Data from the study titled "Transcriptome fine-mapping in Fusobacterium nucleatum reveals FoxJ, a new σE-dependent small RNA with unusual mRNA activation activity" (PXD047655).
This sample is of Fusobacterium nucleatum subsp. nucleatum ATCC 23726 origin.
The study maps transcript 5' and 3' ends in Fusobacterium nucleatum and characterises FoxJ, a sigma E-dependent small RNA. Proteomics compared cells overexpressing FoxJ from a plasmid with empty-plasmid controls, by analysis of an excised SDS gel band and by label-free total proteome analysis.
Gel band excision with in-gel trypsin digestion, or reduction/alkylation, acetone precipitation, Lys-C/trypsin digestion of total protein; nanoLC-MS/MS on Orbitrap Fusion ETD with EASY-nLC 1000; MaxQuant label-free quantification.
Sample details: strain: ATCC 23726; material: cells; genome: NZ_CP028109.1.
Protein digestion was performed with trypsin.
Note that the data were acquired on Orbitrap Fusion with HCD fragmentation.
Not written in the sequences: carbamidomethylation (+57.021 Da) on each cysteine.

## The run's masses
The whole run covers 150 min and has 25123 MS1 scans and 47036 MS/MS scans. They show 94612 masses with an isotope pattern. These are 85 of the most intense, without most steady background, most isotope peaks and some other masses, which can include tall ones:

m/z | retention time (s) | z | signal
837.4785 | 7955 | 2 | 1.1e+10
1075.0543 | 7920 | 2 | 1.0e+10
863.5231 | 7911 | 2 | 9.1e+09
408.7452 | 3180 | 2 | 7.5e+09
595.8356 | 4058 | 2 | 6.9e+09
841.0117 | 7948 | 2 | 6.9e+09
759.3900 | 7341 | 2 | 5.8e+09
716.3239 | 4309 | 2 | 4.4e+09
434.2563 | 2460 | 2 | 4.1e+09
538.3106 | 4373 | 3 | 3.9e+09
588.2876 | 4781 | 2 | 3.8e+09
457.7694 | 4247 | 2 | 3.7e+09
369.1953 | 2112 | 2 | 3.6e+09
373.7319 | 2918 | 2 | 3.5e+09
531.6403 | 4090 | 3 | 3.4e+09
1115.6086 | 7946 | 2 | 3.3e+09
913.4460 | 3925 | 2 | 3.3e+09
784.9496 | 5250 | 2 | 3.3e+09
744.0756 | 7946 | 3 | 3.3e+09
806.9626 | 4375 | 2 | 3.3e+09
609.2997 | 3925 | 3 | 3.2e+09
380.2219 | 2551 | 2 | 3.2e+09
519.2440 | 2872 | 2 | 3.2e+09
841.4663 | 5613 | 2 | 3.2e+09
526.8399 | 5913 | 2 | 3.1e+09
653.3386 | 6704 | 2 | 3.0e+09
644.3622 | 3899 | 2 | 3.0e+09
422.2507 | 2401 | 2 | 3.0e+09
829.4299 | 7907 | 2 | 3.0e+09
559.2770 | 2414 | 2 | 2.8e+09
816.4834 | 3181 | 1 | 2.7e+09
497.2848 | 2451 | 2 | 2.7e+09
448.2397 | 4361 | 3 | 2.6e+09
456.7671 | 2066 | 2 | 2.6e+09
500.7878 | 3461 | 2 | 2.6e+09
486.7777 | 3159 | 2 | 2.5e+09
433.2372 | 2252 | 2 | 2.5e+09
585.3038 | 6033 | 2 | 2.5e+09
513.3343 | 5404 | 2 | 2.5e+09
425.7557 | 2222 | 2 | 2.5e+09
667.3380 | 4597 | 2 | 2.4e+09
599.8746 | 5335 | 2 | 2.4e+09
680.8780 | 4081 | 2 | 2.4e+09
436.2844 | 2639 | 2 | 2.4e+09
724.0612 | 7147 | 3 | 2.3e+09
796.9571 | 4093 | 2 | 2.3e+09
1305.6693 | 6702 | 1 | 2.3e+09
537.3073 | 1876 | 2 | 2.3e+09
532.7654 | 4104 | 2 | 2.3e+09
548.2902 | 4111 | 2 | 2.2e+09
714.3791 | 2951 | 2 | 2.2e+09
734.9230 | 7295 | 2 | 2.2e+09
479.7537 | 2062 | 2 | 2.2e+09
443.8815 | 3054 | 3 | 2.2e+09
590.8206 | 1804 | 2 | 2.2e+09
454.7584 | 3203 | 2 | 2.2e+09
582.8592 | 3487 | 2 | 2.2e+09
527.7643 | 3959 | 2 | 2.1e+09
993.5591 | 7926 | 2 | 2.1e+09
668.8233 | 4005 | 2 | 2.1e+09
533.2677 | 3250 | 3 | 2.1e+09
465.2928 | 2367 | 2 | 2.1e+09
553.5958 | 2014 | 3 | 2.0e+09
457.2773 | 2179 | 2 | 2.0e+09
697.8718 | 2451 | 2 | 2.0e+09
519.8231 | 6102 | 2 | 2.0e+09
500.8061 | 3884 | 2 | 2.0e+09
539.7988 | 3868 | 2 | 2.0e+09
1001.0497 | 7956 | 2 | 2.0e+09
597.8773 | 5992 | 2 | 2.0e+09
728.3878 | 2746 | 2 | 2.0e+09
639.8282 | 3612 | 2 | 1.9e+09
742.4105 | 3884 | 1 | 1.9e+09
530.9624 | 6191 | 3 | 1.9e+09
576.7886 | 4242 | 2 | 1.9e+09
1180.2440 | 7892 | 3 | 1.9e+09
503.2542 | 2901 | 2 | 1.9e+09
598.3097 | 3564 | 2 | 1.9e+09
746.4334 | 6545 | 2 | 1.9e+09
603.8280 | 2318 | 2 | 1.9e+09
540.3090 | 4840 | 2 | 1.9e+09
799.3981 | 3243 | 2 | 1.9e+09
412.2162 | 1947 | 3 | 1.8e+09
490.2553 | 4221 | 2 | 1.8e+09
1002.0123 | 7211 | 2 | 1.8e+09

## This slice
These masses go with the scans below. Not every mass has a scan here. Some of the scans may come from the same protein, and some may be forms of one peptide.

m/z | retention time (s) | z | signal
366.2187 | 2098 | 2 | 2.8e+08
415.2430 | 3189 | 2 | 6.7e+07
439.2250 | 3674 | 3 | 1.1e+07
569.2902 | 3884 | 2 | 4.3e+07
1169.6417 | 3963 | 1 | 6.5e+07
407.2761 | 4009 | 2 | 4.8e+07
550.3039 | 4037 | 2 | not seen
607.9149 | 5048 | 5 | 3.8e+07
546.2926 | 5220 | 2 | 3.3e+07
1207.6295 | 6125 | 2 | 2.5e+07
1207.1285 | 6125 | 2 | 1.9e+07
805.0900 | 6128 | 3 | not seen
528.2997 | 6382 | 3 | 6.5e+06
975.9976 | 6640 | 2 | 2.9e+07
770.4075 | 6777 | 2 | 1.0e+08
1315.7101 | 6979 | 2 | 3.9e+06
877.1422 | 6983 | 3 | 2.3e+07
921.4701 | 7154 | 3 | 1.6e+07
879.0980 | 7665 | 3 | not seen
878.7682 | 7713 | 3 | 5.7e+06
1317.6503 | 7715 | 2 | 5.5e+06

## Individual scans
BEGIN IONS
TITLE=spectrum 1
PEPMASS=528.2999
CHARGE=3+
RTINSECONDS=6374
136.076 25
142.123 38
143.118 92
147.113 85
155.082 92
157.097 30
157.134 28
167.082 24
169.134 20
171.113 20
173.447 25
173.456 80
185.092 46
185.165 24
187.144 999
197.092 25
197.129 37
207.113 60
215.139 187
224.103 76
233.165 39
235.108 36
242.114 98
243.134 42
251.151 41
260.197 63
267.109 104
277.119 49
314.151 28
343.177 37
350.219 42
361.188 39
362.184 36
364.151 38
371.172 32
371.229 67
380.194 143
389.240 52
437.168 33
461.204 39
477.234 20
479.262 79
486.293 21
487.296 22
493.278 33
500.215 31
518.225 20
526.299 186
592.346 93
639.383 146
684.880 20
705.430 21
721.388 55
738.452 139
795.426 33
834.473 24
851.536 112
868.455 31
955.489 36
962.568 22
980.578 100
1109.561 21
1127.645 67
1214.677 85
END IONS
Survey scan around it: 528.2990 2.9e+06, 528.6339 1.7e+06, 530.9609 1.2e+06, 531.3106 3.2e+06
Possible peptides:
1. TLGPSFEIVLHEIK (confidence 99%)
Source protein: YheO-like protein (HMPREF0397_1801, D5RF16)
Peaks accounted for:
* 147.113 = y1 +K
* 260.197 = y2 +I
* 389.240 = y3 +E
* 526.299 = y4 +H
* 639.383 = y5 +L
* 738.452 = y6 +V
* 851.536 = y7 +I
* 980.578 = y8 +E
* 1127.645 = y9 +F
* 1214.677 = y10 +S
* 684.880 = y12²⁺ +GP
* 215.139 = b2 +TL
* 371.229 = y3-H2O
* 962.568 = y8-H2O
* 197.129 = b2-H2O
* 187.144 = a2
* 143.118 = LG-CO internal
* 155.082 = GP internal
* 157.097 = PS-CO internal
* 167.082 = PS-H2O internal
* 171.113 = LG internal
* 185.092 = PS internal
* 207.113 = SF-CO internal
* 224.103 = GPS-H2O internal
* 235.108 = SF internal
* 242.114 = GPS internal
* 243.134 = EI internal
* 251.151 = LH internal
* 267.109 = HE internal
* 277.119 = FE internal
* 350.219 = VLH internal
* 362.184 = LHE-H2O internal
* 364.151 = SFE internal
* 380.194 = LHE internal
* 461.204 = PSFE internal
* 477.234 = SFEI internal
* 479.262 = VLHE internal
* 493.278 = LHEI internal

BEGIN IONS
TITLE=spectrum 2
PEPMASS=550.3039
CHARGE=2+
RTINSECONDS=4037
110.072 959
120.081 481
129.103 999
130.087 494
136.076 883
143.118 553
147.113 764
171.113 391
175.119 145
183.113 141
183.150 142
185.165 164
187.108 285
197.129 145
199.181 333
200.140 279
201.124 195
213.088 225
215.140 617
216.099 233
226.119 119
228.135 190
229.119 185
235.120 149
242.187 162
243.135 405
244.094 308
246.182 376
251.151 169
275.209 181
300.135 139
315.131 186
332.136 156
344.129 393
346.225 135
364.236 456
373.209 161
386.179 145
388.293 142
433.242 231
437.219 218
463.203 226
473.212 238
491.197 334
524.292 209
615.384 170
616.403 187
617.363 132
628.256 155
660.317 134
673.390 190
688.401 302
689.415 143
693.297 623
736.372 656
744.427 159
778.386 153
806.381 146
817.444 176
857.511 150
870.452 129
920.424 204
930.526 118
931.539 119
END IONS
Possible peptides:
1. IIHPDMFVK (confidence 99%)
Source protein: YheO-like protein (HMPREF0397_1801, D5RF16)
Peaks accounted for:
* 147.113 = y1 +K
* 246.182 = y2 +V
* 524.292 = y4 +MF
* 736.372 = y6 +PD
* 437.219 = y7²⁺ +H
* 364.236 = b3 +IIH
* 129.103 = y1-H2O
* 130.087 = y1-NH3
* 346.225 = b3-H2O
* 199.181 = a2
* 344.129 = PDM internal
* 491.197 = PDMF internal
* 110.072 = immonium H
* 120.081 = immonium F

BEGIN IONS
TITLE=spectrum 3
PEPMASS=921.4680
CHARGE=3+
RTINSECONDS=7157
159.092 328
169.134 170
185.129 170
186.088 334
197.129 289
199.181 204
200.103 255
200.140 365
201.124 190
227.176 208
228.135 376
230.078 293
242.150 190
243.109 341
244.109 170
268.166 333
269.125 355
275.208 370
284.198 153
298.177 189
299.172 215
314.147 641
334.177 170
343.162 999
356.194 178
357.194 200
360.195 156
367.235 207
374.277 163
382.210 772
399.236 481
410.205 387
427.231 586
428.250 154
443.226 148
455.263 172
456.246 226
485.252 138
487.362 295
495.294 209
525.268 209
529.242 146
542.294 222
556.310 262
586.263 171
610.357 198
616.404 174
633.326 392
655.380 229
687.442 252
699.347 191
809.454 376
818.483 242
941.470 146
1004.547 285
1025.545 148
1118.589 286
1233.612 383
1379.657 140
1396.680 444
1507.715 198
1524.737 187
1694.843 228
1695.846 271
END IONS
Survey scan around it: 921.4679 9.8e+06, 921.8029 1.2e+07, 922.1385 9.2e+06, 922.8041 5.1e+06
Possible peptides:
1. AGANIINDIWGLQYDNGEMAELVKK (confidence 99%)
Source protein: Dihydropteroate synthase (folP, D5RF44)
Peaks accounted for:
* 275.208 = y2 +KK
* 374.277 = y3 +V
* 487.362 = y4 +L
* 616.404 = y5 +E
* 687.442 = y6 +A
* 818.483 = y7 +M
* 1004.547 = y9 +GE
* 1118.589 = y10 +N
* 1233.612 = y11 +D
* 1396.680 = y12 +Y
* 1524.737 = y13 +Q
* 1694.843 = y15 +GL
* 200.103 = b3 +AGA
* 314.147 = b4 +N
* 427.231 = b5 +I
* 1379.657 = y12-NH3
* 1507.715 = y13-NH3
* 410.205 = b5-NH3
* 399.236 = a5
* 243.109 = GAN internal
* 299.172 = ANI internal
* 343.162 = IND internal
* 356.194 = GANI internal
* 357.194 = IWG internal
* 455.263 = NIIN internal
* 456.246 = IIND internal
* 485.252 = WGLQ internal
* 529.242 = NDIW internal
* 159.092 = immonium W
* 1695.846 = y15 isotope

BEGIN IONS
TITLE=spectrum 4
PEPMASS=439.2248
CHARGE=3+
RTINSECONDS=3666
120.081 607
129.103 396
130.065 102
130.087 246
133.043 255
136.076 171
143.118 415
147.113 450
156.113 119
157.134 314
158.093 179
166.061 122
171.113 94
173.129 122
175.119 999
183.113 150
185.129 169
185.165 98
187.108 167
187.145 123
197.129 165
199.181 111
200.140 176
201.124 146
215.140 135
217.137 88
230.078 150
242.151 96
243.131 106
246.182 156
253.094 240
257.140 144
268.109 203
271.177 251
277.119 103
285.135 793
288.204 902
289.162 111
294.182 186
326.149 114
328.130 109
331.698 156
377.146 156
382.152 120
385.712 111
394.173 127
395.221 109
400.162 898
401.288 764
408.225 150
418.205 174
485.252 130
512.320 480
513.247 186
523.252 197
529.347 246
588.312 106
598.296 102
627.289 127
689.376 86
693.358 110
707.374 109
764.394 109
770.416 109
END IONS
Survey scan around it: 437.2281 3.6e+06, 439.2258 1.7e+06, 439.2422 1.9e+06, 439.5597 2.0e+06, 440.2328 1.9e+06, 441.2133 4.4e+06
Possible peptides:
1. FHDINCQILR (confidence 99%)
Source protein: YheO-like protein (HMPREF0397_1801, D5RF16)
Peaks accounted for:
* 175.119 = y1 +R
* 288.204 = y2 +L
* 401.288 = y3 +I
* 529.347 = y4 +Q
* 689.376 = y5 +C
* 285.135 = b2 +FH
* 400.162 = b3 +D
* 513.247 = b4 +I
* 627.289 = b5 +N
* 158.093 = y1-NH3
* 271.177 = y2-NH3
* 512.320 = y4-NH3
* 382.152 = b3-H2O
* 257.140 = a2
* 485.252 = a4
* 242.151 = QI internal
* 253.094 = HD internal
* 120.081 = immonium F
* 133.043 = immonium C(cam)

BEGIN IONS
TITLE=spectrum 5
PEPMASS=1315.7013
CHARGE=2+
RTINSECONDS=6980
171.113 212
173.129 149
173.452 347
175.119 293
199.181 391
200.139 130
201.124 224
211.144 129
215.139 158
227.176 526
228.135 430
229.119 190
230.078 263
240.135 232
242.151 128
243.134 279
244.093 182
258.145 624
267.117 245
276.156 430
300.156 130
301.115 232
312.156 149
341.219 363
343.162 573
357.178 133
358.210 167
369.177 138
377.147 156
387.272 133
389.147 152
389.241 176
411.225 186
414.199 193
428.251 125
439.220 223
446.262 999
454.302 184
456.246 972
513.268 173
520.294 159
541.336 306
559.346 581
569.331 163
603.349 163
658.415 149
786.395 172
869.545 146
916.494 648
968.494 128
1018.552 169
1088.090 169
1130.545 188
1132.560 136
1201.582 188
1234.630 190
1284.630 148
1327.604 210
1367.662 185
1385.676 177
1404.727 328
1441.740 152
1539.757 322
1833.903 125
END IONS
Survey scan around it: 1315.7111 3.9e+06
Possible peptides: no confident match

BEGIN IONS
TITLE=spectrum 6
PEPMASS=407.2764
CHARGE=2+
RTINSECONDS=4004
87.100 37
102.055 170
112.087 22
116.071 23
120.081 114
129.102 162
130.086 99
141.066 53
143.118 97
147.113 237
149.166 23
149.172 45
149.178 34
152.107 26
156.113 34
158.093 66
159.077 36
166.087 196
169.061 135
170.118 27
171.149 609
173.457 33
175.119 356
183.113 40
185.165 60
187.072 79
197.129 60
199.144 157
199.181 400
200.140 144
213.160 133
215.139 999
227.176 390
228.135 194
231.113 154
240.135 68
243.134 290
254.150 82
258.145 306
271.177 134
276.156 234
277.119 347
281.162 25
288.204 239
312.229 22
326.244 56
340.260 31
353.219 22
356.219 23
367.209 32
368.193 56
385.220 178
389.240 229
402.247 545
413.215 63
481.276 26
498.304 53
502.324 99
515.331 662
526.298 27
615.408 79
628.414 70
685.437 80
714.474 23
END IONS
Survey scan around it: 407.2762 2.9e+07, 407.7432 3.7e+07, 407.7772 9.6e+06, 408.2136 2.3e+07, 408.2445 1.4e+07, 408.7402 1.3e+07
Possible peptides:
1. VVLIIEK (confidence 99%)
Source protein: Dihydropteroate synthase (folP, D5RF44)
Peaks accounted for:
* 147.113 = y1 +K
* 276.156 = y2 +E
* 389.240 = y3 +I
* 502.324 = y4 +I
* 615.408 = y5 +L
* 714.474 = y6 +V
* 199.144 = b2 +VV
* 312.229 = b3 +L
* 129.102 = y1-H2O
* 130.086 = y1-NH3
* 258.145 = y2-H2O
* 171.149 = a2
* 326.244 = VLI internal
* 340.260 = LII internal
* 356.219 = IIE internal
* 102.055 = immonium E
Probably co-isolated: EGILNIR [z=2] - y1 175.119, b2 187.072, y2 288.204, y3 402.247, y4 515.331, y5 628.414, y6 685.437

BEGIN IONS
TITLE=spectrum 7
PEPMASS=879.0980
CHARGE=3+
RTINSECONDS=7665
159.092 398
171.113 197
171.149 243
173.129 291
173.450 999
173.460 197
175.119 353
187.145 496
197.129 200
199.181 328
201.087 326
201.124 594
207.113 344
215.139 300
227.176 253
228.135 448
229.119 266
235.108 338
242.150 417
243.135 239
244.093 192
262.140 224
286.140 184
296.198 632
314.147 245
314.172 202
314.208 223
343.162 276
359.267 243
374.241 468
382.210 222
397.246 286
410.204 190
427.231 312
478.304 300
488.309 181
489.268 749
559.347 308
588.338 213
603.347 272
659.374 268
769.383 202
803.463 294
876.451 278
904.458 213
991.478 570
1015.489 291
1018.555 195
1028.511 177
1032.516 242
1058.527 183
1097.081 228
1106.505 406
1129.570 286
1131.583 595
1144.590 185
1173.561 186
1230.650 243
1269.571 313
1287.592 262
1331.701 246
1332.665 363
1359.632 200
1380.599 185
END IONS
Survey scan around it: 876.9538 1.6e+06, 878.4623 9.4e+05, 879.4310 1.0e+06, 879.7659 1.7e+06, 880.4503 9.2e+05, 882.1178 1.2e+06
Relative to scan 3, this peptide measures about 127.11 Da lighter. The peaks in common include scan 3's b4 and b5. Shifted by that mass: scan 3's y10 to 991.478 (y9 here), y11 to 1106.505 (y10 here), y12 to 1269.571 (y11 here).
Possible peptides:
1. AGANIINDIWGLQYDN[+0.9840]GEMAELVK (confidence 90%)
Source protein: Dihydropteroate synthase (folP, D5RF44)
Peaks accounted for:
* 359.267 = y3 +LVK
* 488.309 = y4 +E
* 559.347 = y5 +A
* 876.451 = y8 +GEM
* 991.478 = y9 +N[+0.9840]
* 1106.505 = y10 +D
* 1269.571 = y11 +Y
* 314.147 = b4
* 427.231 = b5 +I
* 769.383 = b8 +IND
* 1380.599 = y12-NH3
* 410.204 = b5-NH3
* 159.092 = immonium W

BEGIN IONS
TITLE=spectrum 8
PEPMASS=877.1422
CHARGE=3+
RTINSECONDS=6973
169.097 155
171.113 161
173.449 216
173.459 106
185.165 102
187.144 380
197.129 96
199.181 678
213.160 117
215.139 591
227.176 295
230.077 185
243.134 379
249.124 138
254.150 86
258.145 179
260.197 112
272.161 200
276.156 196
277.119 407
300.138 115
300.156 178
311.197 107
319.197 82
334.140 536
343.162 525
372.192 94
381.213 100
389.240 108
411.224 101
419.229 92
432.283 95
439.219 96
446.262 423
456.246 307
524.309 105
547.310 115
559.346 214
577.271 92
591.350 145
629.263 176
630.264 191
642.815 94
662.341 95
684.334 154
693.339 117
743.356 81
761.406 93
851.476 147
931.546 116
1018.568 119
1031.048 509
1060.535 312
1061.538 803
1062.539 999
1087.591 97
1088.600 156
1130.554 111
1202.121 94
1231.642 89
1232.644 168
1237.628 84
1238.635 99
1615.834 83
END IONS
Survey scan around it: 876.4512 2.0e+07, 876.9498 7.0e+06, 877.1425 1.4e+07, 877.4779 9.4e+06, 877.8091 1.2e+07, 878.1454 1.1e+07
Possible peptides:
1. LLNDLPFDERVEGTVATTVIGIEK (confidence 90%)
Source protein: Dihydropteroate synthase (folP, D5RF44)
Peaks accounted for:
* 276.156 = y2 +EK
* 389.240 = y3 +I
* 446.262 = y4 +G
* 559.346 = y5 +I
* 931.546 = y9
* 851.476 = y16²⁺
* 1031.048 = y19²⁺ +PFD
* 1087.591 = y20²⁺ +L
* 1202.121 = y22²⁺ +ND
* 227.176 = b2 +LL
* 456.246 = b4 +ND
* 258.145 = y2-H2O
* 439.219 = b4-NH3
* 199.181 = a2
* 254.150 = TVA-H2O internal
* 272.161 = TVA internal
* 300.156 = GIE internal
* 343.162 = LND internal

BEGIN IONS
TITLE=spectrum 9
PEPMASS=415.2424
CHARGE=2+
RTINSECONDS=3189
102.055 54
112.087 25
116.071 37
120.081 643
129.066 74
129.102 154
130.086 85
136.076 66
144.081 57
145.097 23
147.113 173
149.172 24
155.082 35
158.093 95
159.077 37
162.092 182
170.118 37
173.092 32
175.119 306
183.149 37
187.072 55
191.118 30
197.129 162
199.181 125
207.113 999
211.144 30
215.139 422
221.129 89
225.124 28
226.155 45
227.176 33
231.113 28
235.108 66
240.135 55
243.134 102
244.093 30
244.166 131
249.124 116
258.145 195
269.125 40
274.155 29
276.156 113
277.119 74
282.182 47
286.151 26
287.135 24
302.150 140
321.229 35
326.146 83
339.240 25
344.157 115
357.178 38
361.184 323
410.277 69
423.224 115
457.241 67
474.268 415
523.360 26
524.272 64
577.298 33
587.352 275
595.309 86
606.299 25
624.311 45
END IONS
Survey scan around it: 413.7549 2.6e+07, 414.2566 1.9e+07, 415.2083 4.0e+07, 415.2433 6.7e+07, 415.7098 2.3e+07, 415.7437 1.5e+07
Possible peptides:
1. EIILGER (confidence 98%)
Source protein: Dihydropteroate synthase (folP, D5RF44)
Peaks accounted for:
* 175.119 = y1 +R
* 361.184 = y3 +GE
* 474.268 = y4 +L
* 587.352 = y5 +I
* 243.134 = b2 +EI
* 158.093 = y1-NH3
* 286.151 = y2-H2O
* 287.135 = y2-NH3
* 344.157 = y3-NH3
* 457.241 = y4-NH3
* 225.124 = b2-H2O
* 102.055 = a1
* 215.139 = a2
* 112.087 = immonium R-NH3

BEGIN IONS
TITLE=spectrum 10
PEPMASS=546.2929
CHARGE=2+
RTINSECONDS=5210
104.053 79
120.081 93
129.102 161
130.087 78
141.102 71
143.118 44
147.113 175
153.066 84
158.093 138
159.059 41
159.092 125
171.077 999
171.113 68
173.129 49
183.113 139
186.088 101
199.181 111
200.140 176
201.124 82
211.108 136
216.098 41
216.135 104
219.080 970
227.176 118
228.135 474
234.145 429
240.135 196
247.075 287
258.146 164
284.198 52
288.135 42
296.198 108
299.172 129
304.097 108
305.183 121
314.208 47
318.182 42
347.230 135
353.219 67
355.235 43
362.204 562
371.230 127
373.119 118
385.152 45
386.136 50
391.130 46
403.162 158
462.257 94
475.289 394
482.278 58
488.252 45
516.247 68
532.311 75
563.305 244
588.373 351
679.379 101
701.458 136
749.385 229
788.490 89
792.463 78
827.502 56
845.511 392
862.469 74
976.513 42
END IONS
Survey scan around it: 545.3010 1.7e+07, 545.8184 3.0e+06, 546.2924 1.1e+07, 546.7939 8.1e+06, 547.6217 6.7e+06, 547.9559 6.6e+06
Possible peptides:
1. DMGSILLGASK (confidence 99%)
Source protein: Dihydropteroate synthase (folP, D5RF44)
Peaks accounted for:
* 147.113 = y1 +K
* 234.145 = y2 +S
* 305.183 = y3 +A
* 362.204 = y4 +G
* 475.289 = y5 +L
* 588.373 = y6 +L
* 701.458 = y7 +I
* 788.490 = y8 +S
* 845.511 = y9 +G
* 247.075 = b2 +DM
* 304.097 = b3 +G
* 391.130 = b4 +S
* 129.102 = y1-H2O
* 130.087 = y1-NH3
* 216.135 = y2-H2O
* 827.502 = y9-H2O
* 373.119 = b4-H2O
* 219.080 = a2
* 143.118 = LG-CO internal
* 171.113 = LG internal
* 173.129 = SI-CO internal
* 183.113 = SI-H2O internal
* 199.181 = IL-CO internal
* 201.124 = SI internal
* 216.098 = GAS internal
* 227.176 = IL internal
* 240.135 = GSI-H2O internal
* 258.146 = GSI internal
* 284.198 = LLG internal
* 296.198 = SIL-H2O internal
* 314.208 = SIL internal
* 355.235 = LLGA internal
* 371.230 = GSIL internal
* 104.053 = immonium M
Probably co-isolated: INIWTDISK [z=2] - b2 228.135, y3 347.230, y4 462.257, y5 563.305, y6 749.385, y7 862.469, y8 976.513

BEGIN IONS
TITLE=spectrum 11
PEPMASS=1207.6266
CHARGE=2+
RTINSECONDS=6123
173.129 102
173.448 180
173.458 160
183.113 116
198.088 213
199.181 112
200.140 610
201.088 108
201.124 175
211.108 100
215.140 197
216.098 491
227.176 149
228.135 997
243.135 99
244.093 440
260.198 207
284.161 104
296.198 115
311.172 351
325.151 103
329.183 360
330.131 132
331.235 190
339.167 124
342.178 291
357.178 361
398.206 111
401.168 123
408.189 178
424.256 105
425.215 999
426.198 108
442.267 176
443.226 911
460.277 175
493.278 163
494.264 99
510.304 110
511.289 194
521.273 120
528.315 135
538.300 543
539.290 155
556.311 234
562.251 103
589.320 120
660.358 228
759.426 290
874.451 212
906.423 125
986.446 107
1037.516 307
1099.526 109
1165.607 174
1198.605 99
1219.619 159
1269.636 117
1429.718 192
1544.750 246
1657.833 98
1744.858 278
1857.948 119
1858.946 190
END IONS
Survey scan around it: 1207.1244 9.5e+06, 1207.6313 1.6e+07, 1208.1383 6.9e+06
Possible peptides:
1. NLNTIISIDTYKYDVAEEAIK at M+1 (confidence 90%)
Source protein: Dihydropteroate synthase (folP, D5RF44)
Peaks accounted for:
* 260.198 = y2 +IK
* 331.235 = y3 +A
* 460.277 = y4 +E
* 589.320 = y5 +E
* 660.358 = y6 +A
* 759.426 = y7 +V
* 874.451 = y8 +D
* 1037.516 = y9 +Y
* 1165.607 = y10 +K
* 1429.718 = y12 +TY
* 1544.750 = y13 +D
* 1657.833 = y14 +I
* 1744.858 = y15 +S
* 1857.948 = y16 +I
* 228.135 = b2 +NL
* 342.178 = b3 +N
* 443.226 = b4 +T
* 556.311 = b5 +I
* 442.267 = y4-H2O
* 211.108 = b2-NH3
* 325.151 = b3-NH3
* 425.215 = b4-H2O
* 426.198 = b4-NH3
* 538.300 = b5-H2O
* 200.140 = a2
* 528.315 = a5
* 173.129 = IS-CO internal
* 183.113 = IS-H2O internal
* 198.088 = NT-H2O internal
* 199.181 = II-CO internal
* 201.088 = AE internal
* 201.124 = IS internal
* 215.140 = TI internal
* 216.098 = NT internal
* 227.176 = II internal
* 311.172 = LNT-H2O internal
* 329.183 = LNT internal
* 330.131 = AEE internal
* 401.168 = AEEA internal
* 1858.946 = y16 isotope

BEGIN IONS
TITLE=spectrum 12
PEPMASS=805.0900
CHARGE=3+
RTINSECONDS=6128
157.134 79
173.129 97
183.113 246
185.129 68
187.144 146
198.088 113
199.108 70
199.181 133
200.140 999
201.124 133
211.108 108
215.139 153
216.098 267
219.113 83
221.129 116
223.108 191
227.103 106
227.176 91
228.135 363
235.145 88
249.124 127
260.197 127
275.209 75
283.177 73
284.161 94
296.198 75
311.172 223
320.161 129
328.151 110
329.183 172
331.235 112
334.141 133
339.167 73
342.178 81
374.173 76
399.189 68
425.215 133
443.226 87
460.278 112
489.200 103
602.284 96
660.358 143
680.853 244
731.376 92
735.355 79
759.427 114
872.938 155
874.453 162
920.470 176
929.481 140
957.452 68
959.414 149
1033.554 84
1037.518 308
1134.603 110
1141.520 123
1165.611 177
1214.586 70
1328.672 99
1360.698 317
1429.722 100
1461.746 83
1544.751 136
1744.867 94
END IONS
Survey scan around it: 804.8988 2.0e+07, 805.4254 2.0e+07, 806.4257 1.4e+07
Possible peptides:
1. NLNTIISIDTYKYDVAEEAIK (confidence 99%)
Source protein: Dihydropteroate synthase (folP, D5RF44)
Peaks accounted for:
* 260.197 = y2 +IK
* 331.235 = y3 +A
* 460.278 = y4 +E
* 660.358 = y6 +AE
* 759.427 = y7 +V
* 874.453 = y8 +D
* 1037.518 = y9 +Y
* 1165.611 = y10 +K
* 1328.672 = y11 +Y
* 1429.722 = y12 +T
* 1544.751 = y13 +D
* 1744.867 = y15 +SI
* 872.938 = y15²⁺
* 929.481 = y16²⁺ +I
* 228.135 = b2 +NL
* 342.178 = b3 +N
* 443.226 = b4 +T
* 920.470 = y16-H2O²⁺
* 211.108 = b2-NH3
* 425.215 = b4-H2O
* 200.140 = a2
* 157.134 = AI-CO internal
* 173.129 = IS-CO internal
* 183.113 = IS-H2O internal
* 185.129 = AI internal
* 187.144 = TI-CO internal
* 198.088 = NT-H2O internal
* 199.181 = II-CO internal
* 201.124 = IS internal
* 215.139 = TI internal
* 216.098 = NT internal
* 227.176 = II internal
* 311.172 = LNT-H2O internal
* 329.183 = LNT internal
Probably co-isolated: LPFEDANDGISYTFAITPETLGKTDDEKK [z=4] - y2 275.209, b5 602.284, y6 735.355, b9 959.414, y9 1033.554, y10 1134.603, y12 1360.698, y13 1461.746

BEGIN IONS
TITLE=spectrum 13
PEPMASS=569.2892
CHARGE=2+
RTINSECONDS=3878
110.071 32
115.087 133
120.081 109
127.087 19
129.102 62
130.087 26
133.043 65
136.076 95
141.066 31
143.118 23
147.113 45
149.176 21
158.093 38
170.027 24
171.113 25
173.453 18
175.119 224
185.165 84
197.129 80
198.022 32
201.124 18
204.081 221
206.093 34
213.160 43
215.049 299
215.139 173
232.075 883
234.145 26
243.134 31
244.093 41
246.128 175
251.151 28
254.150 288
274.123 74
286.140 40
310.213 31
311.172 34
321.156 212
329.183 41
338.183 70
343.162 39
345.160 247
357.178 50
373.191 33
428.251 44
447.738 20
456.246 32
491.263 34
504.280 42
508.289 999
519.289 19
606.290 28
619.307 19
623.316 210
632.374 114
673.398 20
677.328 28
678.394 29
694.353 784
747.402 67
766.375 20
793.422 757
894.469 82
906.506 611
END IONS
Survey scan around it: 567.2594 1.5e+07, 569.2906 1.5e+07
Possible peptides:
1. ACLVADGIYR (confidence 99%)
Source protein: Dihydropteroate synthase (folP, D5RF44)
Peaks accounted for:
* 175.119 = y1 +R
* 338.183 = y2 +Y
* 508.289 = y4 +GI
* 623.316 = y5 +D
* 694.353 = y6 +A
* 793.422 = y7 +V
* 906.506 = y8 +L
* 232.075 = b2 +AC
* 345.160 = b3 +L
* 158.093 = y1-NH3
* 321.156 = y2-NH3
* 491.263 = y4-NH3
* 606.290 = y5-NH3
* 677.328 = y6-NH3
* 204.081 = a2
* 143.118 = VA-CO internal
* 171.113 = VA internal
* 185.165 = LV-CO internal
* 213.160 = LV internal
* 244.093 = ADG internal
* 246.128 = CL-CO internal
* 274.123 = CL internal
* 286.140 = VAD internal
* 343.162 = VADG internal
* 357.178 = ADGI internal
* 373.191 = CLV internal
* 133.043 = immonium C(cam)
* 136.076 = immonium Y
Probably co-isolated: ELFDLRESK [z=2] - y1 147.113, y2 234.145, b2 243.134, y4 519.289, y5 632.374, y6 747.402, y7 894.469

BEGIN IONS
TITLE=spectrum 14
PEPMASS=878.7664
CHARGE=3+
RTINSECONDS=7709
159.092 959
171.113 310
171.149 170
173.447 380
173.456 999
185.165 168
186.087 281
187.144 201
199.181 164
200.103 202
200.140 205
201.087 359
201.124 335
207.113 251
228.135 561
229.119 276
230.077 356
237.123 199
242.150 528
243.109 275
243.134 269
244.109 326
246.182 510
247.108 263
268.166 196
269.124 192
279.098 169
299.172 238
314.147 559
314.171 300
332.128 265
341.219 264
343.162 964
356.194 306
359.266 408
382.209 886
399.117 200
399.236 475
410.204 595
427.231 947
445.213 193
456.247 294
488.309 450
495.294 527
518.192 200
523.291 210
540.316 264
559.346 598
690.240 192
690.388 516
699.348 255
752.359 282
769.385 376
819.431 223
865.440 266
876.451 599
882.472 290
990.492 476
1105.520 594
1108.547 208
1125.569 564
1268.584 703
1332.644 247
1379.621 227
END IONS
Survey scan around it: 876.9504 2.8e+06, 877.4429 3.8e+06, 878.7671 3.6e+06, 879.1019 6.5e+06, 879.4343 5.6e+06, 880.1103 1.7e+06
Against scan 7, the neutral mass is about 0.99 Da lighter. Shared peaks include that scan's b4, b5, b8, y3, y4, y5 and y8. Shifted by that mass: scan 7's y9 to 990.492, y10 to 1105.520, y11 to 1268.584.
Possible peptides:
1. AGANIINDIWGLQYDNGEMAELVK (confidence 99%)
Source protein: Dihydropteroate synthase (folP, D5RF44)
Peaks accounted for:
* 246.182 = y2 +VK
* 359.266 = y3 +L
* 488.309 = y4 +E
* 559.346 = y5 +A
* 690.388 = y6 +M
* 819.431 = y7 +E
* 876.451 = y8 +G
* 990.492 = y9 +N
* 1105.520 = y10 +D
* 1268.584 = y11 +Y
* 200.103 = b3 +AGA
* 314.147 = b4 +N
* 427.231 = b5 +I
* 540.316 = b6 +I
* 769.385 = b8 +ND
* 882.472 = b9 +I
* 1125.569 = b11 +WG
* 1379.621 = y12-NH3
* 410.204 = b5-NH3
* 523.291 = b6-NH3
* 752.359 = b8-NH3
* 865.440 = b9-NH3
* 1108.547 = b11-NH3
* 399.236 = a5
* 171.113 = GL internal
* 186.087 = AN internal
* 200.140 = NI-CO internal
* 201.087 = AE internal
* 201.124 = DI-CO internal
* 228.135 = NI internal
* 229.119 = DI internal
* 230.077 = ND internal
* 242.150 = LQ internal
* 243.109 = GAN internal
* 243.134 = EL internal
* 244.109 = WG internal
* 279.098 = YD internal
* 299.172 = ANI internal
* 314.171 = AEL internal
* 332.128 = EMA internal
* 341.219 = NII internal
* 343.162 = IND internal
* 356.194 = GANI internal
* 445.213 = MAEL internal
* 456.247 = IIND internal
* 159.092 = immonium W

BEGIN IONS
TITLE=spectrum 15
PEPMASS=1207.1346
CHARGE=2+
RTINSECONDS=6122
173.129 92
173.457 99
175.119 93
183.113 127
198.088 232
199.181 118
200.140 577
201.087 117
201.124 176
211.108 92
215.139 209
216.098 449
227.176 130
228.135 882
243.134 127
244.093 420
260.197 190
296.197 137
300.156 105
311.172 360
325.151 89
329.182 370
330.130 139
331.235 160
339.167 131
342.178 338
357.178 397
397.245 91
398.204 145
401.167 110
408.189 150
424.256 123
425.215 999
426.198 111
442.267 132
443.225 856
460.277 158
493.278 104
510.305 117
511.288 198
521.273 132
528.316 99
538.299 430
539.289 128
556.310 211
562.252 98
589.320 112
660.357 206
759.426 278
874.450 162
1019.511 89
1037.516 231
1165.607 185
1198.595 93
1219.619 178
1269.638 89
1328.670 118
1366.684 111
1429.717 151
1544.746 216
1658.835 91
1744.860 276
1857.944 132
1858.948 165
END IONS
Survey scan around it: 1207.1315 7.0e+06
Same neutral mass as scan 12, in a different charge state and at about the same time. Shared peaks include scan 12's y7, y8, y9, y10, y11, y12, y13 and y15.
Possible peptides:
1. NLNTIISIDTYKYDVAEEAIK (confidence 99%)
Source protein: Dihydropteroate synthase (folP, D5RF44)
Peaks accounted for:
* 260.197 = y2 +IK
* 331.235 = y3 +A
* 460.277 = y4 +E
* 589.320 = y5 +E
* 660.357 = y6 +A
* 759.426 = y7 +V
* 874.450 = y8 +D
* 1037.516 = y9 +Y
* 1165.607 = y10 +K
* 1328.670 = y11 +Y
* 1429.717 = y12 +T
* 1544.746 = y13 +D
* 1744.860 = y15 +SI
* 1857.944 = y16 +I
* 228.135 = b2 +NL
* 342.178 = b3 +N
* 443.225 = b4 +T
* 556.310 = b5 +I
* 442.267 = y4-H2O
* 1019.511 = y9-H2O
* 211.108 = b2-NH3
* 325.151 = b3-NH3
* 425.215 = b4-H2O
* 426.198 = b4-NH3
* 538.299 = b5-H2O
* 200.140 = a2
* 528.316 = a5
* 173.129 = IS-CO internal
* 183.113 = IS-H2O internal
* 198.088 = NT-H2O internal
* 199.181 = II-CO internal
* 201.087 = AE internal
* 201.124 = IS internal
* 215.139 = TI internal
* 216.098 = NT internal
* 227.176 = II internal
* 300.156 = VAE internal
* 311.172 = LNT-H2O internal
* 329.182 = LNT internal
* 330.130 = AEE internal
* 401.167 = AEEA internal
* 1858.948 = y16 isotope

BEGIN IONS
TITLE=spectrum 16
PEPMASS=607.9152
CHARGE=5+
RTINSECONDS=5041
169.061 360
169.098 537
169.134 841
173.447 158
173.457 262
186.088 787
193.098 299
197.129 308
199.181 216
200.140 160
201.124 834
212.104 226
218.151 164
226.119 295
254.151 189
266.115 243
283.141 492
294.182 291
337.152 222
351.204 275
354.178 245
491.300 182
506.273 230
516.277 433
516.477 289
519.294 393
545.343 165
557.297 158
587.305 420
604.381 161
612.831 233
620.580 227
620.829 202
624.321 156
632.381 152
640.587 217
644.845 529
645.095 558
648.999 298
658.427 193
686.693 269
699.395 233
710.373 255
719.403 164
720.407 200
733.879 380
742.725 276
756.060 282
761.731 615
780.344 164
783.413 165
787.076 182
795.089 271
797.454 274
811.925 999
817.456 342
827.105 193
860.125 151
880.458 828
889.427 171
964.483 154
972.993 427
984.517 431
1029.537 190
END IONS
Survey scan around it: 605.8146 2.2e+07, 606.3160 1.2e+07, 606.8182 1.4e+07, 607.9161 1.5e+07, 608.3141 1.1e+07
Possible peptides: no confident match

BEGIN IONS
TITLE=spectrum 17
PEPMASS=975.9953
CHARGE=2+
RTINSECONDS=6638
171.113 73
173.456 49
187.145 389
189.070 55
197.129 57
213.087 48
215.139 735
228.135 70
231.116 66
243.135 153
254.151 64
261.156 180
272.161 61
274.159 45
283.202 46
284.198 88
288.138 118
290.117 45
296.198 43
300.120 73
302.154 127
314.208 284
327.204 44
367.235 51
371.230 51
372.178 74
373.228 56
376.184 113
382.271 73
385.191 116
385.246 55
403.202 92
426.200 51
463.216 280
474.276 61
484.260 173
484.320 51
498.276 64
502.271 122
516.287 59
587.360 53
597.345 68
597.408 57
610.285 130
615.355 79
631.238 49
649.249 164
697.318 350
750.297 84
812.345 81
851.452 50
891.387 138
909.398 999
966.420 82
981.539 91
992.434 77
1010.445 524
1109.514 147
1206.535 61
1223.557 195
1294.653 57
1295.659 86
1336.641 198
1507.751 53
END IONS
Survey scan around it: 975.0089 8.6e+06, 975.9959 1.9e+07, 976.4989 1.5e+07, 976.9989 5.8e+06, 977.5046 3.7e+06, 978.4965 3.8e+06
Possible peptides:
1. TLVMGILNVTPDSFSDGGK (confidence 99%)
Source protein: Dihydropteroate synthase (folP, D5RF44)
Peaks accounted for:
* 261.156 = y3 +GGK
* 376.184 = y4 +D
* 463.216 = y5 +S
* 610.285 = y6 +F
* 697.318 = y7 +S
* 812.345 = y8 +D
* 909.398 = y9 +P
* 1010.445 = y10 +T
* 1109.514 = y11 +V
* 1223.557 = y12 +N
* 1336.641 = y13 +L
* 215.139 = b2 +TL
* 314.208 = b3 +V
* 502.271 = b5 +MG
* 615.355 = b6 +I
* 891.387 = y9-H2O
* 992.434 = y10-H2O
* 1206.535 = y12-NH3
* 197.129 = b2-H2O
* 296.198 = b3-H2O
* 484.260 = b5-H2O
* 597.345 = b6-H2O
* 187.145 = a2
* 474.276 = a5
* 587.360 = a6
* 171.113 = GI internal
* 189.070 = MG internal
* 213.087 = PD internal
* 228.135 = LN internal
* 231.116 = VM internal
* 284.198 = GIL internal
* 288.138 = VMG internal
* 300.120 = PDS internal
* 302.154 = MGI internal
* 327.204 = LNV internal
* 649.249 = PDSFSD internal

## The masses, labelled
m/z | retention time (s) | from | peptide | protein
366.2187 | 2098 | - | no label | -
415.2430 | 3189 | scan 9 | EIILGER | folP
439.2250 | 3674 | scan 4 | FHDINCQILR | YheO-like protein (D5RF16)
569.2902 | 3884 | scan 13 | ACLVADGIYR | folP
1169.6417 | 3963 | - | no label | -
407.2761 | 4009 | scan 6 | VVLIIEK | folP
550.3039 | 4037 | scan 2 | IIHPDMFVK | YheO-like protein (D5RF16)
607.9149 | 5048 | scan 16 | no label | -
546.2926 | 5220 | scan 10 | DMGSILLGASK | folP
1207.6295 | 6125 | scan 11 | NLNTIISIDTYKYDVAEEAIK at M+1 | folP
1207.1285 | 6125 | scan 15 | NLNTIISIDTYKYDVAEEAIK | folP
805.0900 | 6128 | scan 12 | NLNTIISIDTYKYDVAEEAIK | folP
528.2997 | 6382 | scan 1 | TLGPSFEIVLHEIK | YheO-like protein (D5RF16)
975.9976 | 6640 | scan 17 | TLVMGILNVTPDSFSDGGK | folP
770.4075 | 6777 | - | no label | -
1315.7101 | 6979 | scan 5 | no label | -
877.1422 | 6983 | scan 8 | LLNDLPFDERVEGTVATTVIGIEK | folP
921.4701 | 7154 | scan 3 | AGANIINDIWGLQYDNGEMAELVKK | folP
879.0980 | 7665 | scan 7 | AGANIINDIWGLQYDN[+0.9840]GEMAELVK | folP
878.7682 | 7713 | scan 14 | AGANIINDIWGLQYDNGEMAELVK | folP
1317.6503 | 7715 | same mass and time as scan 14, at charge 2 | AGANIINDIWGLQYDNGEMAELVK | folP

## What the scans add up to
- Scans 1, 2 and 4: 3 peptides of YheO-like protein (HMPREF0397_1801, D5RF16). These scans cover residues 19-32 and 113-131 of its 229 residues.
- Scans 3, 6, 7, 8, 9, 10, 11, 12, 13, 14, 15 and 17: 9 peptides of Dihydropteroate synthase (folP, D5RF44). These scans cover residues 10-35, 80-86, 90-135, 207-217, 224-247 and 263-272 of its 275 residues.